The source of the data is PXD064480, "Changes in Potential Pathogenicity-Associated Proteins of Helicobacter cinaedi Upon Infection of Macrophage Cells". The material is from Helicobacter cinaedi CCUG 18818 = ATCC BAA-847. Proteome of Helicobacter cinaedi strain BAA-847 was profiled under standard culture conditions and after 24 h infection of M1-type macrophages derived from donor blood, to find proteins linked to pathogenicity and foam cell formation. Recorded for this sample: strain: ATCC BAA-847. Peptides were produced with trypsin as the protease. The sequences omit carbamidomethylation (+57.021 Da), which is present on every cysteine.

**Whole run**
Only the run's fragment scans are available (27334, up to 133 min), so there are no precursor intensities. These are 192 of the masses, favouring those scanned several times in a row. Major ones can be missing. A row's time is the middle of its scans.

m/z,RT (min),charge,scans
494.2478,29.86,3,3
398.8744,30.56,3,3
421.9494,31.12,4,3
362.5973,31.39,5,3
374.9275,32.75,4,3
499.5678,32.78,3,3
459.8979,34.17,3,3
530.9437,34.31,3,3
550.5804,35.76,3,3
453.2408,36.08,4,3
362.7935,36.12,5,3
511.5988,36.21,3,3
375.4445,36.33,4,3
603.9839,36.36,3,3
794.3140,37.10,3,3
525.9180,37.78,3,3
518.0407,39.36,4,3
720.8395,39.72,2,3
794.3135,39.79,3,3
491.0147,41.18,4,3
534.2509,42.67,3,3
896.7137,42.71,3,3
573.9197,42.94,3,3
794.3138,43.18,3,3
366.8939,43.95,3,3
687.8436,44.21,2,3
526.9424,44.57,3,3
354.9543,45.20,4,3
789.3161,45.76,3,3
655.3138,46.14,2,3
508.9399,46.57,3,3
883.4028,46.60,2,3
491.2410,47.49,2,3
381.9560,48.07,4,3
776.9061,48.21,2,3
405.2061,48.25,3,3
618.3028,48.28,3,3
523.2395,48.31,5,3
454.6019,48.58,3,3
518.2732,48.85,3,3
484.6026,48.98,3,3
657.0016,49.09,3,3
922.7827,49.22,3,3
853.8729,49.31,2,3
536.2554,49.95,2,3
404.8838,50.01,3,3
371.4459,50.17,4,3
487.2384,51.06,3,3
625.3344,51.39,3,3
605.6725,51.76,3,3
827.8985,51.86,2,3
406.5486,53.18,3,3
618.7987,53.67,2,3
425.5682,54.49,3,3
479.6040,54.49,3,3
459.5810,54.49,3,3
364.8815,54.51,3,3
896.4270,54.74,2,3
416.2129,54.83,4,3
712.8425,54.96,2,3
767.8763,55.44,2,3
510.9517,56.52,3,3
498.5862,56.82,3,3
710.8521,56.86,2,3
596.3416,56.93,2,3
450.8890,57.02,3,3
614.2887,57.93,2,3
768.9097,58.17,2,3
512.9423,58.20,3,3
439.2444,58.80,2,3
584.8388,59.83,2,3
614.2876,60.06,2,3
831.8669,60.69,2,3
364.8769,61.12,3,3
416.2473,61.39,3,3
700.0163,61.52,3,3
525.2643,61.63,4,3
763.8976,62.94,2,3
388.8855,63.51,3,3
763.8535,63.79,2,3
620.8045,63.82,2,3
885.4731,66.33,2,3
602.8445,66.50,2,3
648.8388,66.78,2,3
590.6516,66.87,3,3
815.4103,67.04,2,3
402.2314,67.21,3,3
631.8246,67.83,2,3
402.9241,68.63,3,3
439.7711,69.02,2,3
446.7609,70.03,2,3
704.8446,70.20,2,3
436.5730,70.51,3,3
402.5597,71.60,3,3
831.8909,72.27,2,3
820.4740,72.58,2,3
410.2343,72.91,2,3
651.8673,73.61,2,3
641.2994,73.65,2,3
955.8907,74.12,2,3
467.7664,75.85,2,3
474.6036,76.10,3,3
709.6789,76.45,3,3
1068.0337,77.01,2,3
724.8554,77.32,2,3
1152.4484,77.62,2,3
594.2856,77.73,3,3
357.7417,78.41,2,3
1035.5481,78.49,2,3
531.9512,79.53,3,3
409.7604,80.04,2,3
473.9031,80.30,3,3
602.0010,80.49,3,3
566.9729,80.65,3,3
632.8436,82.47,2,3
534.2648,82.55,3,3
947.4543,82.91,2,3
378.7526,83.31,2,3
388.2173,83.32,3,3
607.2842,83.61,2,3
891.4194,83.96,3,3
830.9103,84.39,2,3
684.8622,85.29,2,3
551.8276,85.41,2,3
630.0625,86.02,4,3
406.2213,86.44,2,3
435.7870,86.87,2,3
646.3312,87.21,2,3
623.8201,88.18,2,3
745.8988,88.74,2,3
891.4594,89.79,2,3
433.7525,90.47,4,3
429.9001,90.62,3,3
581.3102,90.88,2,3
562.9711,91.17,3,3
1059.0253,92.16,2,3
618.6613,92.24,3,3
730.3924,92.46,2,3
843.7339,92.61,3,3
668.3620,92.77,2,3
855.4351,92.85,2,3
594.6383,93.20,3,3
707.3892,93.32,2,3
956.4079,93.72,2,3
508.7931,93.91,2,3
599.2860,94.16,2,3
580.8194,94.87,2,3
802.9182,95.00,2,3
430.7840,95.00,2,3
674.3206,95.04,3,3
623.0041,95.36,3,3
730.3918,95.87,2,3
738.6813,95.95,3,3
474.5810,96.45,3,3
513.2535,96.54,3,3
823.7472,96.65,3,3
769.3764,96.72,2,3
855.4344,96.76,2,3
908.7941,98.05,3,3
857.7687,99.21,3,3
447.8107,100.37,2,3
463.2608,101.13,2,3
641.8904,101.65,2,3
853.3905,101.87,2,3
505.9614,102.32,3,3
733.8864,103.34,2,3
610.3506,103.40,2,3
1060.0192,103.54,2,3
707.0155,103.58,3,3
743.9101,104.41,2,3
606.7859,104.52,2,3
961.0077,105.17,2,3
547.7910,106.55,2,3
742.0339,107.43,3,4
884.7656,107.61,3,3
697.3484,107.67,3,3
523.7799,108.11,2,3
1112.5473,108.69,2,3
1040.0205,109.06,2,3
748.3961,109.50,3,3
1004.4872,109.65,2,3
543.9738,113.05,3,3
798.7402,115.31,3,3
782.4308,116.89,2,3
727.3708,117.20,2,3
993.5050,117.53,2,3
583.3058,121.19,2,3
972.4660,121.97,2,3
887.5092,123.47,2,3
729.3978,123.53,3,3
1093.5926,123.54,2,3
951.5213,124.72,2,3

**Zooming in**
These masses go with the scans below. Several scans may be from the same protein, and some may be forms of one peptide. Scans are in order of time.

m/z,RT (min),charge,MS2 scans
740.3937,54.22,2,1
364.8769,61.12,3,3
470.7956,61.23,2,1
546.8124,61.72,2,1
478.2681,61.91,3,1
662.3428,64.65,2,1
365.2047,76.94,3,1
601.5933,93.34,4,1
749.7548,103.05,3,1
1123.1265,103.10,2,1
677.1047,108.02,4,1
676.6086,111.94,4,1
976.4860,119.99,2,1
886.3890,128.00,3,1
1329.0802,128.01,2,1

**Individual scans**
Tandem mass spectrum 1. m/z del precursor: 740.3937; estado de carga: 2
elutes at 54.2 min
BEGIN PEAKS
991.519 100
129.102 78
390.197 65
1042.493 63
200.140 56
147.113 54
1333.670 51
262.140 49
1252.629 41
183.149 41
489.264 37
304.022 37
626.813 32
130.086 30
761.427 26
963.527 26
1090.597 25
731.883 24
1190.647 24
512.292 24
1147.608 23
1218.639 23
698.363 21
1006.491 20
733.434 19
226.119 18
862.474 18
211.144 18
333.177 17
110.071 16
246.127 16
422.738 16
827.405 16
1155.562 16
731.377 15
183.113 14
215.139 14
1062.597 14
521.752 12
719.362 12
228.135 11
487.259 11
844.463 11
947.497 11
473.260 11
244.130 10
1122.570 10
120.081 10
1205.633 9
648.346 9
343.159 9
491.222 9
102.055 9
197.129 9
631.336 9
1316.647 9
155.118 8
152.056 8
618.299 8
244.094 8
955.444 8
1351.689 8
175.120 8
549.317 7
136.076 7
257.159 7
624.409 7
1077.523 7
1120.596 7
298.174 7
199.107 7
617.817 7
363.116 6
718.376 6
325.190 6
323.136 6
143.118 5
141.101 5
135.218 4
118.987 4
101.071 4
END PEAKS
Annotation:
  147.113 y1 +K
  262.140 y2 +D
  333.177 y3 +A
  390.197 y4 +G
  489.264 y5 +V
  618.299 y6 +E
  719.362 y7 +T
  648.346 b6
  761.427 b7 +I
  862.474 b8 +T
  991.519 b9 +E
  1090.597 b10 +V
  1147.608 b11 +G
  1218.639 b12 +A
  1333.670 b13 +D
  129.102 y1-H2O
  130.086 y1-NH3
  244.130 y2-H2O
  487.259 b4-NH3
  844.463 b8-H2O
  422.738 b8-H2O^2
  1316.647 b13-NH3
  733.434 a7
  963.527 a9
  1062.597 a10
  1190.647 a12
  731.377 parent-H2O^2
  731.883 parent-NH3^2
  197.129 internal IT-H2O
  215.139 internal IT
  228.135 internal VGA
  244.094 internal GAD
  343.159 internal VGAD
  102.055 immonium E
  136.076 immonium Y
Sequence: RLYASGITEVGADK
How sure: firm, 99%
Protein: Polyphosphate kinase (ppk, A0AAI8MNP2)

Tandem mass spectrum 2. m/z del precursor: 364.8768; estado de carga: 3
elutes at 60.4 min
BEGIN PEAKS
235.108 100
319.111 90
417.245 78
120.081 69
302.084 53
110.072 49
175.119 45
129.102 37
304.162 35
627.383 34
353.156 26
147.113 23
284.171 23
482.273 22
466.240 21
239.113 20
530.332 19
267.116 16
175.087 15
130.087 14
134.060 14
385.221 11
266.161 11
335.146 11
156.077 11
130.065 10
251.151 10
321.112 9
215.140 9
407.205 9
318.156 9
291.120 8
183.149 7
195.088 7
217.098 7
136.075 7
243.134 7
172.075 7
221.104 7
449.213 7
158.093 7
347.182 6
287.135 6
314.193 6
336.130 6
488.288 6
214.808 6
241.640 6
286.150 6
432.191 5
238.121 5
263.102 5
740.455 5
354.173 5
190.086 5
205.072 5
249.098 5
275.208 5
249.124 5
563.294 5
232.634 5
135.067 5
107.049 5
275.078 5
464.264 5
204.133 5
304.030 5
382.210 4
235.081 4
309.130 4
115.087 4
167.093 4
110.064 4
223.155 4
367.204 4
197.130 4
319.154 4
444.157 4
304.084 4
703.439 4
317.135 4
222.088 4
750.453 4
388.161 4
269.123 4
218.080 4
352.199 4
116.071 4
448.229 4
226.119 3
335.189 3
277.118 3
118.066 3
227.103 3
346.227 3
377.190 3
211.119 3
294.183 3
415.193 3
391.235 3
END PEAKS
Annotation:
  175.119 y1 +R
  304.162 y2 +E
  417.245 y3 +L
  530.332 y4 +L
  627.383 y5 +P
  314.193 y5^2
  353.156 b3 +NTH
  466.240 b4 +I
  563.294 b5 +P
  158.093 y1-NH3
  286.150 y2-H2O
  287.135 y2-NH3
  335.146 b3-H2O
  336.130 b3-NH3
  448.229 b4-H2O
  449.213 b4-NH3
  352.199 internal THI
  110.072 immonium H
Sequence: NTHIPLLER
How sure: firm, 99%
Protein: Polyphosphate kinase (ppk, A0AAI8MNP2)

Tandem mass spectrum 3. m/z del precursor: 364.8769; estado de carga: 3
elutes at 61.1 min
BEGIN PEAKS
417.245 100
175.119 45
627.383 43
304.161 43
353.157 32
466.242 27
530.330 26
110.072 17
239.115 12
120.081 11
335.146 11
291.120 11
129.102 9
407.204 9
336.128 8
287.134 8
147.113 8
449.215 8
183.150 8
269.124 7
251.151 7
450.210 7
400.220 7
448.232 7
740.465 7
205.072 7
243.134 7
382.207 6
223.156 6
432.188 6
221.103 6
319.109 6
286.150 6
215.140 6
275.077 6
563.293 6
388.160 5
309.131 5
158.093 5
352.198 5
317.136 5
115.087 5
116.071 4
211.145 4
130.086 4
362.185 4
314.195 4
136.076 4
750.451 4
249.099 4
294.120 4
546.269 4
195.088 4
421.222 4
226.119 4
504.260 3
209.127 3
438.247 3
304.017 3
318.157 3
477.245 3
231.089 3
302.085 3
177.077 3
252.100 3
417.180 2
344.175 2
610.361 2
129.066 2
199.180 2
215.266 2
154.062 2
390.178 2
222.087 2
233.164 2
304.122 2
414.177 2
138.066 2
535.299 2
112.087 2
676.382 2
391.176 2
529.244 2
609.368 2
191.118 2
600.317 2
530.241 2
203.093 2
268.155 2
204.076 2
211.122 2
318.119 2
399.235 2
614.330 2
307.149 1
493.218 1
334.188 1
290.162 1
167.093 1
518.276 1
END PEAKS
Same precursor as scan 2. Recurring here: that scan's b4, b5, y1, y2, y3, y4, y5 and y5^2.
Annotation:
  175.119 y1 +R
  304.161 y2 +E
  417.245 y3 +L
  209.127 y3^2
  530.330 y4 +L
  627.383 y5 +P
  314.195 y5^2
  740.465 y6 +I
  353.157 b3 +NTH
  466.242 b4 +I
  563.293 b5 +P
  676.382 b6 +L
  158.093 y1-NH3
  286.150 y2-H2O
  287.134 y2-NH3
  399.235 y3-H2O
  400.220 y3-NH3
  609.368 y5-H2O
  610.361 y5-NH3
  335.146 b3-H2O
  336.128 b3-NH3
  448.232 b4-H2O
  449.215 b4-NH3
  546.269 b5-NH3
  438.247 a4
  535.299 a5
  183.150 internal IP-CO
  211.145 internal IP
  215.140 internal LE-CO
  221.103 internal TH-H2O
  223.156 internal HI-CO
  239.115 internal TH
  243.134 internal LE
  251.151 internal HI
  334.188 internal THI-H2O
  352.198 internal THI
  110.072 immonium H
  112.087 immonium R-NH3
Sequence: NTHIPLLER
How sure: firm, 99%
Protein: Polyphosphate kinase (ppk, A0AAI8MNP2)

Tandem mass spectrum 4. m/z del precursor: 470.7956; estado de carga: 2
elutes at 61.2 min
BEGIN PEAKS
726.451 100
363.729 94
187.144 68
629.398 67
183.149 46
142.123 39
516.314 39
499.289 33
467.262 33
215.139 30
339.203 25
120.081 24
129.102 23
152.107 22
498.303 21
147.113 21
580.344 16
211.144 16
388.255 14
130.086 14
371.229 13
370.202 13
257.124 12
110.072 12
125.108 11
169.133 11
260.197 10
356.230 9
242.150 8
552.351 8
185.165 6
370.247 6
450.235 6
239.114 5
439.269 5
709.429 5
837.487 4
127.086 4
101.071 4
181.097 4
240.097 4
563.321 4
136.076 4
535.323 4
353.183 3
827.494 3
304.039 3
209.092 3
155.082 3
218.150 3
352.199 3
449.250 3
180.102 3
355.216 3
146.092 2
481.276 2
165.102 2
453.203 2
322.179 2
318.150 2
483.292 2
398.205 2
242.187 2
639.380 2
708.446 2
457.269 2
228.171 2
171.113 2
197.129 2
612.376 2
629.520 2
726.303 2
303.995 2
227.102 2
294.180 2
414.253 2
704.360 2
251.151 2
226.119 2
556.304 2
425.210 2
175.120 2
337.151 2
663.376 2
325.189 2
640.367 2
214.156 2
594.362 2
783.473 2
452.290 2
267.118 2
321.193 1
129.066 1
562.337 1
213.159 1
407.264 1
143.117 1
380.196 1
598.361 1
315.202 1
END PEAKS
Annotation:
  147.113 y1 +K
  260.197 y2 +L
  388.255 y3 +Q
  516.314 y4 +Q
  629.398 y5 +L
  315.202 y5^2
  726.451 y6 +P
  363.729 y6^2
  827.494 y7 +T
  414.253 y7^2
  215.139 b2 +LT
  129.102 y1-H2O
  130.086 y1-NH3
  242.187 y2-H2O
  370.247 y3-H2O
  371.229 y3-NH3
  498.303 y4-H2O
  499.289 y4-NH3
  612.376 y5-NH3
  709.429 y6-NH3
  355.216 y6-NH3^2
  197.129 b2-H2O
  294.180 b3-H2O
  407.264 b4-H2O
  535.323 b5-H2O
  663.376 b6-H2O
  187.144 a2
  183.149 internal PL-CO
  211.144 internal PL
  214.156 internal LQ-CO
  242.150 internal LQ
  257.124 internal QQ
  339.203 internal PLQ
  467.262 internal PLQQ
  483.292 internal LQQL
  580.344 internal PLQQL
  101.071 immonium Q
Sequence: LTPLQQLK
How sure: firm, 99%
Protein: Polyphosphate kinase (ppk, A0AAI8MNP2)

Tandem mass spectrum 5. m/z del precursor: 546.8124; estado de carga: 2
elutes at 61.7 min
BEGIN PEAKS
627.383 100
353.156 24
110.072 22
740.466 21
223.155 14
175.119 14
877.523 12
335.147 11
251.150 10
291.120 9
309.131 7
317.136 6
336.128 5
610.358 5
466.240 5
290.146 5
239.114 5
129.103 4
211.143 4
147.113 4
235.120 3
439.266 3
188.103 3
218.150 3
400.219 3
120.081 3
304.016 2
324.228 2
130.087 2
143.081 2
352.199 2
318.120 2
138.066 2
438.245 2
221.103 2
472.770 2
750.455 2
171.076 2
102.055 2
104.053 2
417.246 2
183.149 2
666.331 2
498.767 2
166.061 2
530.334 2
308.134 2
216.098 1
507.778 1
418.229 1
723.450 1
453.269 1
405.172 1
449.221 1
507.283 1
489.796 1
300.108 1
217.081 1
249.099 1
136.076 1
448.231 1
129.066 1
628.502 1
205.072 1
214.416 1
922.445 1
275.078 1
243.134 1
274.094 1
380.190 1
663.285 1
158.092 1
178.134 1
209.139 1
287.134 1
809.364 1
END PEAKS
The same neutral mass as scan 3, at another charge. The peaks in common include scan 3's b3, b4, y1, y3, y4, y5 and y6.
Annotation:
  175.119 y1 +R
  417.246 y3 +LE
  530.334 y4 +L
  627.383 y5 +P
  740.466 y6 +I
  877.523 y7 +H
  439.266 y7^2
  489.796 y8^2 +T
  216.098 b2 +NT
  353.156 b3 +H
  466.240 b4 +I
  158.092 y1-NH3
  287.134 y2-NH3
  400.219 y3-NH3
  610.358 y5-NH3
  335.147 b3-H2O
  336.128 b3-NH3
  448.231 b4-H2O
  188.103 a2
  438.245 a4
  183.149 internal IP-CO
  211.143 internal IP
  221.103 internal TH-H2O
  223.155 internal HI-CO
  239.114 internal TH
  243.134 internal LE
  251.150 internal HI
  324.228 internal IPL
  352.199 internal THI
  453.269 internal PLLE
  102.055 immonium E
  110.072 immonium H
Sequence: NTHIPLLER
How sure: firm, 99%
Protein: Polyphosphate kinase (ppk, A0AAI8MNP2)

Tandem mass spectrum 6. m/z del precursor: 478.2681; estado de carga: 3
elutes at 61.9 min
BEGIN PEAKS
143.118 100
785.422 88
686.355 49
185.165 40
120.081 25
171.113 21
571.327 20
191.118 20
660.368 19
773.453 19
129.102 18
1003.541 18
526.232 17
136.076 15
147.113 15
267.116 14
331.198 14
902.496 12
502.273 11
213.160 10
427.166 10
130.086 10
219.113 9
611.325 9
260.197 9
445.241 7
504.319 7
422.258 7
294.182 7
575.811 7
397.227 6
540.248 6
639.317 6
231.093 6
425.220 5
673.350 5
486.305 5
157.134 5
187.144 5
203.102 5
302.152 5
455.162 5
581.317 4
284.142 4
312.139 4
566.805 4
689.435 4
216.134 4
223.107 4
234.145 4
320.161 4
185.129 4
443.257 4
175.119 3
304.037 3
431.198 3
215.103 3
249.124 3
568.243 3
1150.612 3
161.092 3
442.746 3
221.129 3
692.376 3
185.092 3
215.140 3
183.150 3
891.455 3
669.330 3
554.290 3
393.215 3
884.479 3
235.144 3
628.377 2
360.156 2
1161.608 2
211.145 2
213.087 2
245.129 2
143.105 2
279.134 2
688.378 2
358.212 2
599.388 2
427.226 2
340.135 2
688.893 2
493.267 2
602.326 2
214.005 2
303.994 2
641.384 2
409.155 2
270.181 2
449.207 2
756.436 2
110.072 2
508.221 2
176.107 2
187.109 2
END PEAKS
Annotation: none
Sequence: unassigned

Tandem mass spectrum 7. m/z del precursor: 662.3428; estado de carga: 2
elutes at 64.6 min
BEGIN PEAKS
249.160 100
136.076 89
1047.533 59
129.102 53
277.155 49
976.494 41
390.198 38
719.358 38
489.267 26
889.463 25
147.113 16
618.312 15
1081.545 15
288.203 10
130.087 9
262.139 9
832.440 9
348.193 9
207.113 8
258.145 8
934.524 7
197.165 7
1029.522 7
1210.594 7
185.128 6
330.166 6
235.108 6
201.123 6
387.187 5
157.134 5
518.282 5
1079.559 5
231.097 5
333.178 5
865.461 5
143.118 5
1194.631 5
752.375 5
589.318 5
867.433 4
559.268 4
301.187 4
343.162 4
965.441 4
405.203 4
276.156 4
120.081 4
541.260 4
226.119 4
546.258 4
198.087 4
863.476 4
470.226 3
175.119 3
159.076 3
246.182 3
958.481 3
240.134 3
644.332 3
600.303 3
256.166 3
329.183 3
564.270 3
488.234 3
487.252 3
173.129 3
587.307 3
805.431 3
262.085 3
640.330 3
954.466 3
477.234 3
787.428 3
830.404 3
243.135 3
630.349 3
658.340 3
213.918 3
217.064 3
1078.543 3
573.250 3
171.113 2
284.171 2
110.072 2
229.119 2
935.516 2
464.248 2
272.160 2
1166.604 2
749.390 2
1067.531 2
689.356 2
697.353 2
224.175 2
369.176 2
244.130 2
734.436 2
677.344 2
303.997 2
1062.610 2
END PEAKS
Compared with scan 1, this peptide measures about 156.10 Da lighter. The peaks in common include that scan's y1, y2, y3, y4, y5, y6 and y7.
Annotation:
  147.113 y1 +K
  262.139 y2 +D
  333.178 y3 +A
  390.198 y4 +G
  489.267 y5 +V
  618.312 y6 +E
  719.358 y7 +T
  832.440 y8 +I
  889.463 y9 +G
  976.494 y10 +S
  1047.533 y11 +A
  1210.594 y12 +Y
  277.155 b2 +LY
  348.193 b3 +A
  129.102 y1-H2O
  130.087 y1-NH3
  244.130 y2-H2O
  600.303 y6-H2O
  958.481 y10-H2O
  1029.522 y11-H2O
  249.160 a2
  143.118 internal GI-CO
  159.076 internal AS
  171.113 internal GI
  201.123 internal EV-CO
  207.113 internal YA-CO
  229.119 internal EV
  231.097 internal TE
  235.108 internal YA
  240.134 internal SGI-H2O
  258.145 internal SGI
  272.160 internal GIT
  329.183 internal ASGI
  330.166 internal TEV
  343.162 internal VGAD
  387.187 internal TEVG
  136.076 immonium Y
Sequence: LYASGITEVGADK
How sure: firm, 99%
Protein: Polyphosphate kinase (ppk, A0AAI8MNP2)

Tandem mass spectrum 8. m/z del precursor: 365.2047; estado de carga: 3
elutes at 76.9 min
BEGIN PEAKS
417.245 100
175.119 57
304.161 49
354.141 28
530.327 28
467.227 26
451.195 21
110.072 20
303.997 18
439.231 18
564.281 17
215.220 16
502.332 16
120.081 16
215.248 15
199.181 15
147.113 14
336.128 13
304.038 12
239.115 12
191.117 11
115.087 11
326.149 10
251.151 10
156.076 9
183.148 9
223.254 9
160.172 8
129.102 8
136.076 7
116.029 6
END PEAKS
Against scan 5, the neutral mass is about 0.98 Da heavier. Recurring here: scan 5's y1, y3 and y4. Moved by the same mass: that scan's b3 to 354.141, b4 to 467.227.
Annotation:
  175.119 y1 +R
  304.161 y2 +E
  417.245 y3 +L
  530.327 y4 +L
  354.141 b3 +N[+0.9840]TH
  467.227 b4 +I
  564.281 b5 +P
  336.128 b3-H2O
  326.149 a3
  439.231 a4
  239.115 internal TH
  251.151 internal HI
  110.072 immonium H
Sequence: N[+0.9840]THIPLLER
How sure: firm, 98%
Protein: Polyphosphate kinase (ppk, A0AAI8MNP2)

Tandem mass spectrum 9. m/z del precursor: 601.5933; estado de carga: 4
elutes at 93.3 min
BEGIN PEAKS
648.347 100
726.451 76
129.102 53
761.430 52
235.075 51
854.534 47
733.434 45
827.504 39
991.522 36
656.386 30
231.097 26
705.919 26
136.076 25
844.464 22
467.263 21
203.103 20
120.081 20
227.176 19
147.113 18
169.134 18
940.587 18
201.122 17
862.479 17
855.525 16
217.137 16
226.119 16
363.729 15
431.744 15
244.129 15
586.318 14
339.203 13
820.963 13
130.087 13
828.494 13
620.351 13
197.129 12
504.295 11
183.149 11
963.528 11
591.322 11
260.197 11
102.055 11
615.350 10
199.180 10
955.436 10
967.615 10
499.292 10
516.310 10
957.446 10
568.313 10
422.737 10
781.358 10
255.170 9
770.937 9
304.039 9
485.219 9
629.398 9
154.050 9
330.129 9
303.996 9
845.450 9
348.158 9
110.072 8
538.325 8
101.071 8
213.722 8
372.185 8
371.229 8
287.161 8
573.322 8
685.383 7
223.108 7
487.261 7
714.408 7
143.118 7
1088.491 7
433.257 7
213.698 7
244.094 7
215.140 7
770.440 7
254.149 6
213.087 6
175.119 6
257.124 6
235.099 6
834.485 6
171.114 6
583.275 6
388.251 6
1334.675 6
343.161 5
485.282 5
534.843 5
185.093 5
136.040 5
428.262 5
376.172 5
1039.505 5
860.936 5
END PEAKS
Annotation:
  147.113 y1 +K
  260.197 y2 +L
  516.310 y4 +QQ
  629.398 y5 +L
  726.451 y6 +P
  363.729 y6^2
  827.504 y7 +T
  940.587 y8 +L
  534.843 y9^2 +K
  656.386 y12^2 +GAD
  705.919 y13^2 +V
  770.440 y14^2 +E
  820.963 y15^2 +T
  433.257 b3 +RLY
  504.295 b4 +A
  591.322 b5 +S
  648.347 b6 +G
  761.430 b7 +I
  862.479 b8 +T
  431.744 b8^2
  991.522 b9 +E
  129.102 y1-H2O
  130.087 y1-NH3
  371.229 y3-NH3
  499.292 y4-NH3
  287.161 b5-H2O^2
  844.464 b8-H2O
  845.450 b8-NH3
  422.737 b8-H2O^2
  620.351 a6
  733.434 a7
  834.485 a8
  963.528 a9
  143.118 internal GI-CO
  171.114 internal GI
  197.129 internal IT-H2O
  203.103 internal TE-CO
  213.087 internal TE-H2O
  215.140 internal IT
  231.097 internal TE
  244.094 internal GAD
  244.129 internal DK
  257.124 internal QQ
  339.203 internal PLQ
  343.161 internal VGAD
  372.185 internal GADK
  467.263 internal PLQQ
  101.071 immonium Q
  102.055 immonium E
  136.076 immonium Y
  770.937 y14^2 M+1
Sequence: RLYASGITEVGADKLTPLQQLK as its M+2 isotope
How sure: firm, 99%
Protein: Polyphosphate kinase (ppk, A0AAI8MNP2)

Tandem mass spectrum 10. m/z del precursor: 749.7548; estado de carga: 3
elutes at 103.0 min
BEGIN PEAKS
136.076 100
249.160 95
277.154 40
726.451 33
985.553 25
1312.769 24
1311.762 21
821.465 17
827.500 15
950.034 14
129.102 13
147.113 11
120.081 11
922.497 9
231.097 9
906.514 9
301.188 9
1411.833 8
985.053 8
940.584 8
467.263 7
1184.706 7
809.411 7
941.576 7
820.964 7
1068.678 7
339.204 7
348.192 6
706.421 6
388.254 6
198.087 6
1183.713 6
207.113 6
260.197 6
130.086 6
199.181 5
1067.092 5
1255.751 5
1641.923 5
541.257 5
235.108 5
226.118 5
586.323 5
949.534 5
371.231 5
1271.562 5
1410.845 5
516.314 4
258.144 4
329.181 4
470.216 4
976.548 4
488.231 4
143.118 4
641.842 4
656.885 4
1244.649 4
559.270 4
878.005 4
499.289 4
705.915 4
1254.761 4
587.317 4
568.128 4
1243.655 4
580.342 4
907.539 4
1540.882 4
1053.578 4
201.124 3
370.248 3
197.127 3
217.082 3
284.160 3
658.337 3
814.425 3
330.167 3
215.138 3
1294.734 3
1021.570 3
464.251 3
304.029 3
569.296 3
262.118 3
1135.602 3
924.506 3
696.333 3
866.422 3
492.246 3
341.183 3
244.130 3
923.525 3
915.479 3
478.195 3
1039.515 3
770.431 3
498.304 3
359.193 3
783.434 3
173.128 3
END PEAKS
Annotation:
  147.113 y1 +K
  260.197 y2 +L
  388.254 y3 +Q
  516.314 y4 +Q
  726.451 y6 +PL
  827.500 y7 +T
  940.584 y8 +L
  1068.678 y9 +K
  1183.713 y10 +D
  1311.762 y12 +GA
  705.915 y13^2 +V
  820.964 y15^2 +TE
  949.534 y18^2 +SGI
  985.053 y19^2 +A
  277.154 b2 +LY
  348.192 b3 +A
  492.246 b5 +SG
  129.102 y1-H2O
  130.086 y1-NH3
  370.248 y3-H2O
  371.231 y3-NH3
  498.304 y4-H2O
  499.289 y4-NH3
  1294.734 y12-NH3
  976.548 y19-NH3^2
  587.317 b6-H2O
  249.160 a2
  464.251 a5
  197.127 internal IT-H2O
  207.113 internal YA-CO
  215.138 internal IT
  231.097 internal TE
  235.108 internal YA
  244.130 internal DK
  258.144 internal SGI
  329.181 internal ASGI
  330.167 internal TEV
  339.204 internal PLQ
  359.193 internal SGIT
  467.263 internal PLQQ
  580.342 internal PLQQL
  136.076 immonium Y
  706.421 y13^2 M+1
  821.465 y15^2 M+1
  950.034 y18^2 M+1
  985.553 y19^2 M+1
  1312.769 y12 M+1
Sequence: LYASGITEVGADKLTPLQQLK as its M+2 isotope
How sure: firm, 99%
Protein: Polyphosphate kinase (ppk, A0AAI8MNP2)

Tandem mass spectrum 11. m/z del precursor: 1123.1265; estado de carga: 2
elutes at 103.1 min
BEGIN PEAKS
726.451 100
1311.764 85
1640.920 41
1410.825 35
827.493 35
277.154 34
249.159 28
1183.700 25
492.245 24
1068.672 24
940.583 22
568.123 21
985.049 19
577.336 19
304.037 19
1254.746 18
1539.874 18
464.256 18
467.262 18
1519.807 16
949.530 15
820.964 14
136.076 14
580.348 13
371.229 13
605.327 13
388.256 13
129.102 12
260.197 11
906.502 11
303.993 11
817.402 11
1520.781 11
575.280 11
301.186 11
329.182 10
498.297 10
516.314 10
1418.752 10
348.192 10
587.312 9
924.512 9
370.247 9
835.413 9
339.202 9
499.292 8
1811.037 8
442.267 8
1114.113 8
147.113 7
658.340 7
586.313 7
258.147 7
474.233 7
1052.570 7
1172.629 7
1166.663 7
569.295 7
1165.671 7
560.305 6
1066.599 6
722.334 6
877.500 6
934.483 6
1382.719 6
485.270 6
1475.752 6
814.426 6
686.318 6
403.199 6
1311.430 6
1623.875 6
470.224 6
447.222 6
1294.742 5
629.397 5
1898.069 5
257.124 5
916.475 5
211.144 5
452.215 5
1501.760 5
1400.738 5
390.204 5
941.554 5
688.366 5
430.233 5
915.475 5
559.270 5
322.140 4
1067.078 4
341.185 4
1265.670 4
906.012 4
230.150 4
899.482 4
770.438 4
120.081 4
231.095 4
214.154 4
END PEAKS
Compared with scan 7, this peptide measures about 921.57 Da heavier. Shared peaks include that scan's b2, b3 and y1. Shifted by that mass: that scan's y2 to 1183.700 (y10 here), y3 to 1254.746 (y11 here), y4 to 1311.764 (y12 here), y5 to 1410.825 (y13 here), y6 to 1539.874 (y14 here).
Annotation:
  147.113 y1 +K
  260.197 y2 +L
  388.256 y3 +Q
  516.314 y4 +Q
  629.397 y5 +L
  726.451 y6 +P
  827.493 y7 +T
  940.583 y8 +L
  1068.672 y9 +K
  1183.700 y10 +D
  1254.746 y11 +A
  1311.764 y12 +G
  1410.825 y13 +V
  1539.874 y14 +E
  770.438 y14^2
  1640.920 y15 +T
  820.964 y15^2
  877.500 y16^2 +I
  1811.037 y17 +G
  906.012 y17^2
  1898.069 y18 +S
  949.530 y18^2
  985.049 y19^2 +A
  1066.599 y20^2 +Y
  277.154 b2 +LY
  348.192 b3 +A
  492.245 b5 +SG
  605.327 b6 +I
  835.413 b8 +TE
  934.483 b9 +V
  1418.752 b14
  1519.807 b15 +T
  129.102 y1-H2O
  370.247 y3-H2O
  371.229 y3-NH3
  499.292 y4-NH3
  1166.663 y10-NH3
  1294.742 y12-NH3
  1623.875 y15-NH3
  474.233 b5-H2O
  587.312 b6-H2O
  688.366 b7-H2O
  817.402 b8-H2O
  916.475 b9-H2O
  1400.738 b14-H2O
  249.159 a2
  577.336 a6
  1114.113 parent-H2O^2
  211.144 internal PL
  231.095 internal TE
  257.124 internal QQ
  258.147 internal SGI
  322.140 internal YAS
  329.182 internal ASGI
  339.202 internal PLQ
  467.262 internal PLQQ
  580.348 internal PLQQL
  136.076 immonium Y
Sequence: LYASGITEVGADKLTPLQQLK
How sure: firm, 99%
Protein: Polyphosphate kinase (ppk, A0AAI8MNP2)

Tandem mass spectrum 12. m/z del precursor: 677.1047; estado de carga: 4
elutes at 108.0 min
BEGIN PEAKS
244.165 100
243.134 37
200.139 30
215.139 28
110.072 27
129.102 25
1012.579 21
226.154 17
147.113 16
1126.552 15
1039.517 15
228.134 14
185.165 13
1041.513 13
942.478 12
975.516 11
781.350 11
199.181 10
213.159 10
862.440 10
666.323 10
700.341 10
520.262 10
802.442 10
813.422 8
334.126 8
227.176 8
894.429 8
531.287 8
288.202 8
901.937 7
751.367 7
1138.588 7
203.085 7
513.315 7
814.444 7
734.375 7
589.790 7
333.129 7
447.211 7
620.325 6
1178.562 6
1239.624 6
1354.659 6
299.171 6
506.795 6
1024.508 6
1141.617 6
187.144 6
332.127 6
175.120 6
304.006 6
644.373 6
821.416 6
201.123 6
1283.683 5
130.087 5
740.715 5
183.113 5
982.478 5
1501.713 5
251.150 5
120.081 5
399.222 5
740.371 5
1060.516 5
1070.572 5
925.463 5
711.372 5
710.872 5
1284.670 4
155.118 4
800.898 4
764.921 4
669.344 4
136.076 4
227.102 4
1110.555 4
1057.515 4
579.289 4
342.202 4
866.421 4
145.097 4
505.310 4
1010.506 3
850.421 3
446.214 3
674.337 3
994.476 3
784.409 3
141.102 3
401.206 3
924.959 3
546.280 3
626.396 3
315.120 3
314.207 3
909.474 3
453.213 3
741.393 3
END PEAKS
Annotation:
  147.113 y1 +K
  244.165 y2 +P
  909.474 y8
  1024.508 y9 +N[+0.9840]
  1284.670 y11 +FI
  711.372 y12^2 +H
  982.478 y17^2
  821.416 y22^3
  243.134 b2 +LE
  342.202 b3 +V
  399.222 b4 +G
  1057.515 b10
  1283.683 b12 +LL
  710.872 b13^2 +H
  784.409 b14^2 +F
  1010.506 b18^2
  129.102 y1-H2O
  130.087 y1-NH3
  226.154 y2-H2O
  1039.517 b10-H2O
  520.262 b10-H2O^2
  215.139 a2
  314.207 a3
  110.072 immonium H
  120.081 immonium F
Sequence: LEVGVDKDNSLLHFIN[+0.9840]SHLNVDPK as its M+1 isotope
How sure: fair, 80%
Also possible: LEVGVDKDNSLLHFINSHLN[+0.9840]VDPK as its M+1 isotope [speculative, 5%]
Protein: Polyphosphate kinase (ppk, A0AAI8MNP2)

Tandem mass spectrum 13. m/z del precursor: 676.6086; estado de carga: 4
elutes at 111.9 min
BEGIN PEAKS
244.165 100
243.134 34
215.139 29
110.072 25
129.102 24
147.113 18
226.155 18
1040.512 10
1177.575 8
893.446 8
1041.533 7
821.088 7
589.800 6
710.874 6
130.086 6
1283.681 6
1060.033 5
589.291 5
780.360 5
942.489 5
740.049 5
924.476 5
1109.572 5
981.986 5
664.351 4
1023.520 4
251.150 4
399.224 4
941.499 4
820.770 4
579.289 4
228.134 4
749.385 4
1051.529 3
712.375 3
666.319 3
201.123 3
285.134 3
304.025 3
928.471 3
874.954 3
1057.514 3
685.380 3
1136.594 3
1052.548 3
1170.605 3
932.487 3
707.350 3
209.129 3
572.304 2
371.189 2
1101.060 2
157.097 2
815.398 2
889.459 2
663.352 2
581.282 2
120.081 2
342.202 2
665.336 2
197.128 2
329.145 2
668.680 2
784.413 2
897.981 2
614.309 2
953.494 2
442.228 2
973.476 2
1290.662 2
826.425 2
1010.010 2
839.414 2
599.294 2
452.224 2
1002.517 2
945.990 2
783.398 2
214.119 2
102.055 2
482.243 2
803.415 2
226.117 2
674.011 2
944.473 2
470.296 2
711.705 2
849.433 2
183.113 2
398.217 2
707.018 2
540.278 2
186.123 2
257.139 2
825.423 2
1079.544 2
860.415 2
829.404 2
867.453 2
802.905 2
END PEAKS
Annotation:
  147.113 y1 +K
  244.165 y2 +P
  572.304 y5 +NVD
  685.380 y6 +L
  1023.520 y9 +NSH
  1136.594 y10 +I
  867.453 y15^2
  924.476 y16^2 +N
  981.986 y17^2 +D
  821.088 y22^3
  243.134 b2 +LE
  342.202 b3 +V
  399.224 b4 +G
  1057.514 b10
  1170.605 b11 +L
  1283.681 b12 +L
  710.874 b13^2 +H
  784.413 b14^2 +F
  897.981 b16^2 +IN
  941.499 b17^2 +S
  1010.010 b18^2 +H
  749.385 b20^3 +LN
  820.770 b22^3 +VD
  129.102 y1-H2O
  130.086 y1-NH3
  226.155 y2-H2O
  973.476 y17-NH3^2
  839.414 b8-NH3
  889.459 b16-NH3^2
  932.487 b17-H2O^2
  215.139 a2
  157.097 internal VG
  183.113 internal SL-H2O
  186.123 internal NV-CO
  201.123 internal SL
  214.119 internal NV
  228.134 internal IN
  251.150 internal LH
  257.139 internal HF-CO
  285.134 internal HF
  329.145 internal NVD
  371.189 internal VGVD
  398.217 internal LHF
  442.228 internal LNVD
  452.224 internal INSH
  102.055 immonium E
  110.072 immonium H
  120.081 immonium F
Sequence: LEVGVDKDNSLLHFINSHLNVDPK
How sure: firm, 99%
Protein: Polyphosphate kinase (ppk, A0AAI8MNP2)

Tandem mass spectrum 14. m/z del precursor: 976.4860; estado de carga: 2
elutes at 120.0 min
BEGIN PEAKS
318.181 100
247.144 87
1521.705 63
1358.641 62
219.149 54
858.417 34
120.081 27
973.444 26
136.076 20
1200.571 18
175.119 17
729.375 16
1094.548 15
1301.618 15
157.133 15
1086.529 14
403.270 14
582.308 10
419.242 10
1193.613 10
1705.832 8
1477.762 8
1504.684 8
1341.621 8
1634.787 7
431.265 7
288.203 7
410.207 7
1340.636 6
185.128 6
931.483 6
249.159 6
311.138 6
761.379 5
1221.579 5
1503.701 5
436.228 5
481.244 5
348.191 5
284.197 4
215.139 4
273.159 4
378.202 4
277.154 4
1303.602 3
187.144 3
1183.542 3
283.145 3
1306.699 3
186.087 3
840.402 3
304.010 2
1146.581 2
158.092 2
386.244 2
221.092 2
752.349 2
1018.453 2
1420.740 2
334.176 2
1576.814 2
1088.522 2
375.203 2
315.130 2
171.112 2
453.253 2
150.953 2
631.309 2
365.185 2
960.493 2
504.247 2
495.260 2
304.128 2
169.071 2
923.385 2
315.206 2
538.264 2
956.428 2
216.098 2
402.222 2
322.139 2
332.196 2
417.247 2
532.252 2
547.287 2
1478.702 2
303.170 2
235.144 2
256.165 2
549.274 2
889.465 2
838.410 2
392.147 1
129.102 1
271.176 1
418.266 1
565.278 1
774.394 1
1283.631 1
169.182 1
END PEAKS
Annotation:
  175.119 y1 +R
  288.203 y2 +I
  419.242 y3 +M
  582.308 y4 +Y
  729.375 y5 +F
  858.417 y6 +E
  973.444 y7 +D
  1086.529 y8 +L
  1200.571 y9 +N
  1301.618 y10 +T
  1358.641 y11 +G
  1521.705 y12 +Y
  1634.787 y13 +I
  1705.832 y14 +A
  247.144 b2 +FV
  318.181 b3 +A
  431.265 b4 +I
  1094.548 b10
  158.092 y1-NH3
  271.176 y2-NH3
  565.278 y4-NH3
  840.402 y6-H2O
  1183.542 y9-NH3
  1340.636 y11-H2O
  1341.621 y11-NH3
  1503.701 y12-H2O
  1504.684 y12-NH3
  752.349 y12-H2O^2
  219.149 a2
  403.270 a4
  157.133 internal AI-CO
  171.112 internal VA
  185.128 internal AI
  216.098 internal TN
  221.092 internal YG
  249.159 internal IY-CO
  277.154 internal IY
  283.145 internal FY-CO
  284.197 internal VAI
  304.128 internal YGT-H2O
  311.138 internal FY
  322.139 internal YGT
  334.176 internal IYG
  348.191 internal AIY
  392.147 internal DEF
  120.081 immonium F
  136.076 immonium Y
Sequence: FVAIYGTNLDEFYMIR
How sure: firm, 99%
Protein: Polyphosphate kinase (ppk, A0AAI8MNP2)

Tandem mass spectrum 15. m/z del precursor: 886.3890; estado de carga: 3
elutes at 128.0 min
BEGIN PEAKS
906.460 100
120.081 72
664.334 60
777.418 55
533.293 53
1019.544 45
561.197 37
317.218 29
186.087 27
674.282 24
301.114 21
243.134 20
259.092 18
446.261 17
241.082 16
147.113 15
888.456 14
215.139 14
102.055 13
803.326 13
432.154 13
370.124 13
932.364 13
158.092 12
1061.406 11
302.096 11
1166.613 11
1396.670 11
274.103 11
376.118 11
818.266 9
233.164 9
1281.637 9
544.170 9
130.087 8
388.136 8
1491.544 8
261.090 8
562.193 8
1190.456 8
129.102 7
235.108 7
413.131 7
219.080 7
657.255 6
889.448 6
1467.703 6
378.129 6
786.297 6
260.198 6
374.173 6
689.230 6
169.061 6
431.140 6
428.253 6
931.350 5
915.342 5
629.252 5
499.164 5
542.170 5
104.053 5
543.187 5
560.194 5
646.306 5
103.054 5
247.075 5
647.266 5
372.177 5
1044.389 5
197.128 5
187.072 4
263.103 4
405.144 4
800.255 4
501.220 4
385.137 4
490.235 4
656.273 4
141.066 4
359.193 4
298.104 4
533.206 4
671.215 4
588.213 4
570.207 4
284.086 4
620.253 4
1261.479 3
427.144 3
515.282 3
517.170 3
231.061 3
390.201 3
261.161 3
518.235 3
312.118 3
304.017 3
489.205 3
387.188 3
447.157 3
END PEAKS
Annotation:
  147.113 y1 +K
  260.198 y2 +L
  317.218 y3 +G
  446.261 y4 +E
  533.293 y5 +S
  664.334 y6 +M
  777.418 y7 +I
  906.460 y8 +E
  1019.544 y9 +I
  1166.613 y10 +F
  1281.637 y11 +D
  1396.670 y12 +D
  1467.703 y13 +A
  186.087 b2 +NA
  301.114 b3 +D
  432.154 b4 +M
  561.197 b5 +E
  674.282 b6 +I
  803.326 b7 +E
  932.364 b8 +E
  1061.406 b9 +E
  1190.456 b10 +E
  1261.479 b11 +A
  1491.544 b13 +DD
  129.102 y1-H2O
  130.087 y1-NH3
  428.253 y4-H2O
  515.282 y5-H2O
  888.456 y8-H2O
  169.061 b2-NH3
  284.086 b3-NH3
  543.187 b5-H2O
  544.170 b5-NH3
  656.273 b6-H2O
  657.255 b6-NH3
  786.297 b7-NH3
  915.342 b8-NH3
  1044.389 b9-NH3
  158.092 a2
  533.206 a5
  187.072 internal AD
  215.139 internal EI-CO
  219.080 internal MS
  231.061 internal DD
  233.164 internal FI-CO
  235.108 internal DF-CO
  241.082 internal EE-H2O
  243.134 internal EI
  247.075 internal DM
  259.092 internal EE
  261.090 internal ME
  261.161 internal FI
  263.103 internal DF
  274.103 internal SEG
  302.096 internal ADD
  370.124 internal EEE-H2O
  372.177 internal EIE
  374.173 internal MEI
  376.118 internal DME
  378.129 internal DDF
  387.188 internal SEGL
  388.136 internal EEE
  390.201 internal FIE
  405.144 internal MSEG
  431.140 internal EADD
  447.157 internal ADME
  501.220 internal EIEE
  102.055 immonium E
  104.053 immonium M
  120.081 immonium F
Sequence: NADMEIEEEEADDFIEIMSEGLK
How sure: firm, 99%
Protein: Polyphosphate kinase (ppk, A0AAI8MNP2)

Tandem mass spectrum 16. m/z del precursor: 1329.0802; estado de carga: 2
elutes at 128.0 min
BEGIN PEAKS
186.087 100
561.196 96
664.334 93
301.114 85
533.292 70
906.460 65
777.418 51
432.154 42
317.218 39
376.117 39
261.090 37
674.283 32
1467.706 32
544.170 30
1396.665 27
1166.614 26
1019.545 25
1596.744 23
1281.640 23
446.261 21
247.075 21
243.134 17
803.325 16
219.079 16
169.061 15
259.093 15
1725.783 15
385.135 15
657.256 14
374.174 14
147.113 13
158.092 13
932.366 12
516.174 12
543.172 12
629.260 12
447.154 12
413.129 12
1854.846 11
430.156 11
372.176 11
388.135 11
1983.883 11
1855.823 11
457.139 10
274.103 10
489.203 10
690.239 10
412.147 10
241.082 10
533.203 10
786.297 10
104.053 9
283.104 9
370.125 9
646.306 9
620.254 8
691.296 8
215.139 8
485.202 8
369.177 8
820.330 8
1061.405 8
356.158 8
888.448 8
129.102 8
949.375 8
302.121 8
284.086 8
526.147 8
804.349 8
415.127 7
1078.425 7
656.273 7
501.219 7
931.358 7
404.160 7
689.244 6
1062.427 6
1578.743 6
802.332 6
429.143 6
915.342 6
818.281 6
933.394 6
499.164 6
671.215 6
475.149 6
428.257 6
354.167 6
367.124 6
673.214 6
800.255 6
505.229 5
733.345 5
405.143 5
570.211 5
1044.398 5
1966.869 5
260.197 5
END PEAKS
Same neutral mass as scan 15, at another charge and at about the same time. Recurring here: scan 15's y6, y7, y8, y9, y10, y11, y12 and y13.
Annotation:
  147.113 y1 +K
  260.197 y2 +L
  317.218 y3 +G
  446.261 y4 +E
  533.292 y5 +S
  664.334 y6 +M
  777.418 y7 +I
  906.460 y8 +E
  1019.545 y9 +I
  1166.614 y10 +F
  1281.640 y11 +D
  1396.665 y12 +D
  1467.706 y13 +A
  1596.744 y14 +E
  1725.783 y15 +E
  1854.846 y16 +E
  1983.883 y17 +E
  186.087 b2 +NA
  301.114 b3 +D
  432.154 b4 +M
  561.196 b5 +E
  674.283 b6 +I
  803.325 b7 +E
  932.366 b8 +E
  1061.405 b9 +E
  129.102 y1-H2O
  888.448 y8-H2O
  1578.743 y14-H2O
  169.061 b2-NH3
  283.104 b3-H2O
  284.086 b3-NH3
  415.127 b4-NH3
  544.170 b5-NH3
  656.273 b6-H2O
  657.256 b6-NH3
  786.297 b7-NH3
  915.342 b8-NH3
  158.092 a2
  404.160 a4
  533.203 a5
  215.139 internal EI-CO
  219.079 internal MS
  241.082 internal EE-H2O
  243.134 internal EI
  247.075 internal DM
  259.093 internal EE
  261.090 internal ME
  274.103 internal SEG
  354.167 internal EIE-H2O
  370.125 internal EEE-H2O
  372.176 internal EIE
  374.174 internal MEI
  376.117 internal DME
  388.135 internal EEE
  405.143 internal MSEG
  447.154 internal ADME
  489.203 internal DMEI
  501.219 internal EIEE
  505.229 internal DFIE
  104.053 immonium M
Sequence: NADMEIEEEEADDFIEIMSEGLK
How sure: firm, 99%
Protein: Polyphosphate kinase (ppk, A0AAI8MNP2)

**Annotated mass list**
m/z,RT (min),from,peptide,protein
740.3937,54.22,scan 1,RLYASGITEVGADK,ppk
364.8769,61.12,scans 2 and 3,NTHIPLLER,ppk
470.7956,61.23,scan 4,LTPLQQLK,ppk
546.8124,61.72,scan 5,NTHIPLLER,ppk
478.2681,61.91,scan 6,not assigned,-
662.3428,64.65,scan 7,LYASGITEVGADK,ppk
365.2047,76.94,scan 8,N[+0.9840]THIPLLER,ppk
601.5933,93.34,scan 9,RLYASGITEVGADKLTPLQQLK as its M+2 isotope,ppk
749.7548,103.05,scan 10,LYASGITEVGADKLTPLQQLK as its M+2 isotope,ppk
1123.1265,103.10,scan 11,LYASGITEVGADKLTPLQQLK,ppk
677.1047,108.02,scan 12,LEVGVDKDNSLLHFIN[+0.9840]SHLNVDPK as its M+1 isotope (uncertain),ppk
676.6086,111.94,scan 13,LEVGVDKDNSLLHFINSHLNVDPK,ppk
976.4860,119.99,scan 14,FVAIYGTNLDEFYMIR,ppk
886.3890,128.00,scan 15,NADMEIEEEEADDFIEIMSEGLK,ppk
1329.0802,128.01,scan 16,NADMEIEEEEADDFIEIMSEGLK,ppk

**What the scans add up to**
- Scans 1, 2, 3, 4, 5, 7, 8, 9, 10, 11, 12, 13, 14, 15 and 16: 9 peptides of Polyphosphate kinase (ppk, A0AAI8MNP2). These scans cover residues 29-37, 40-55, 61-82, 225-247 and 257-280 of its 697 residues.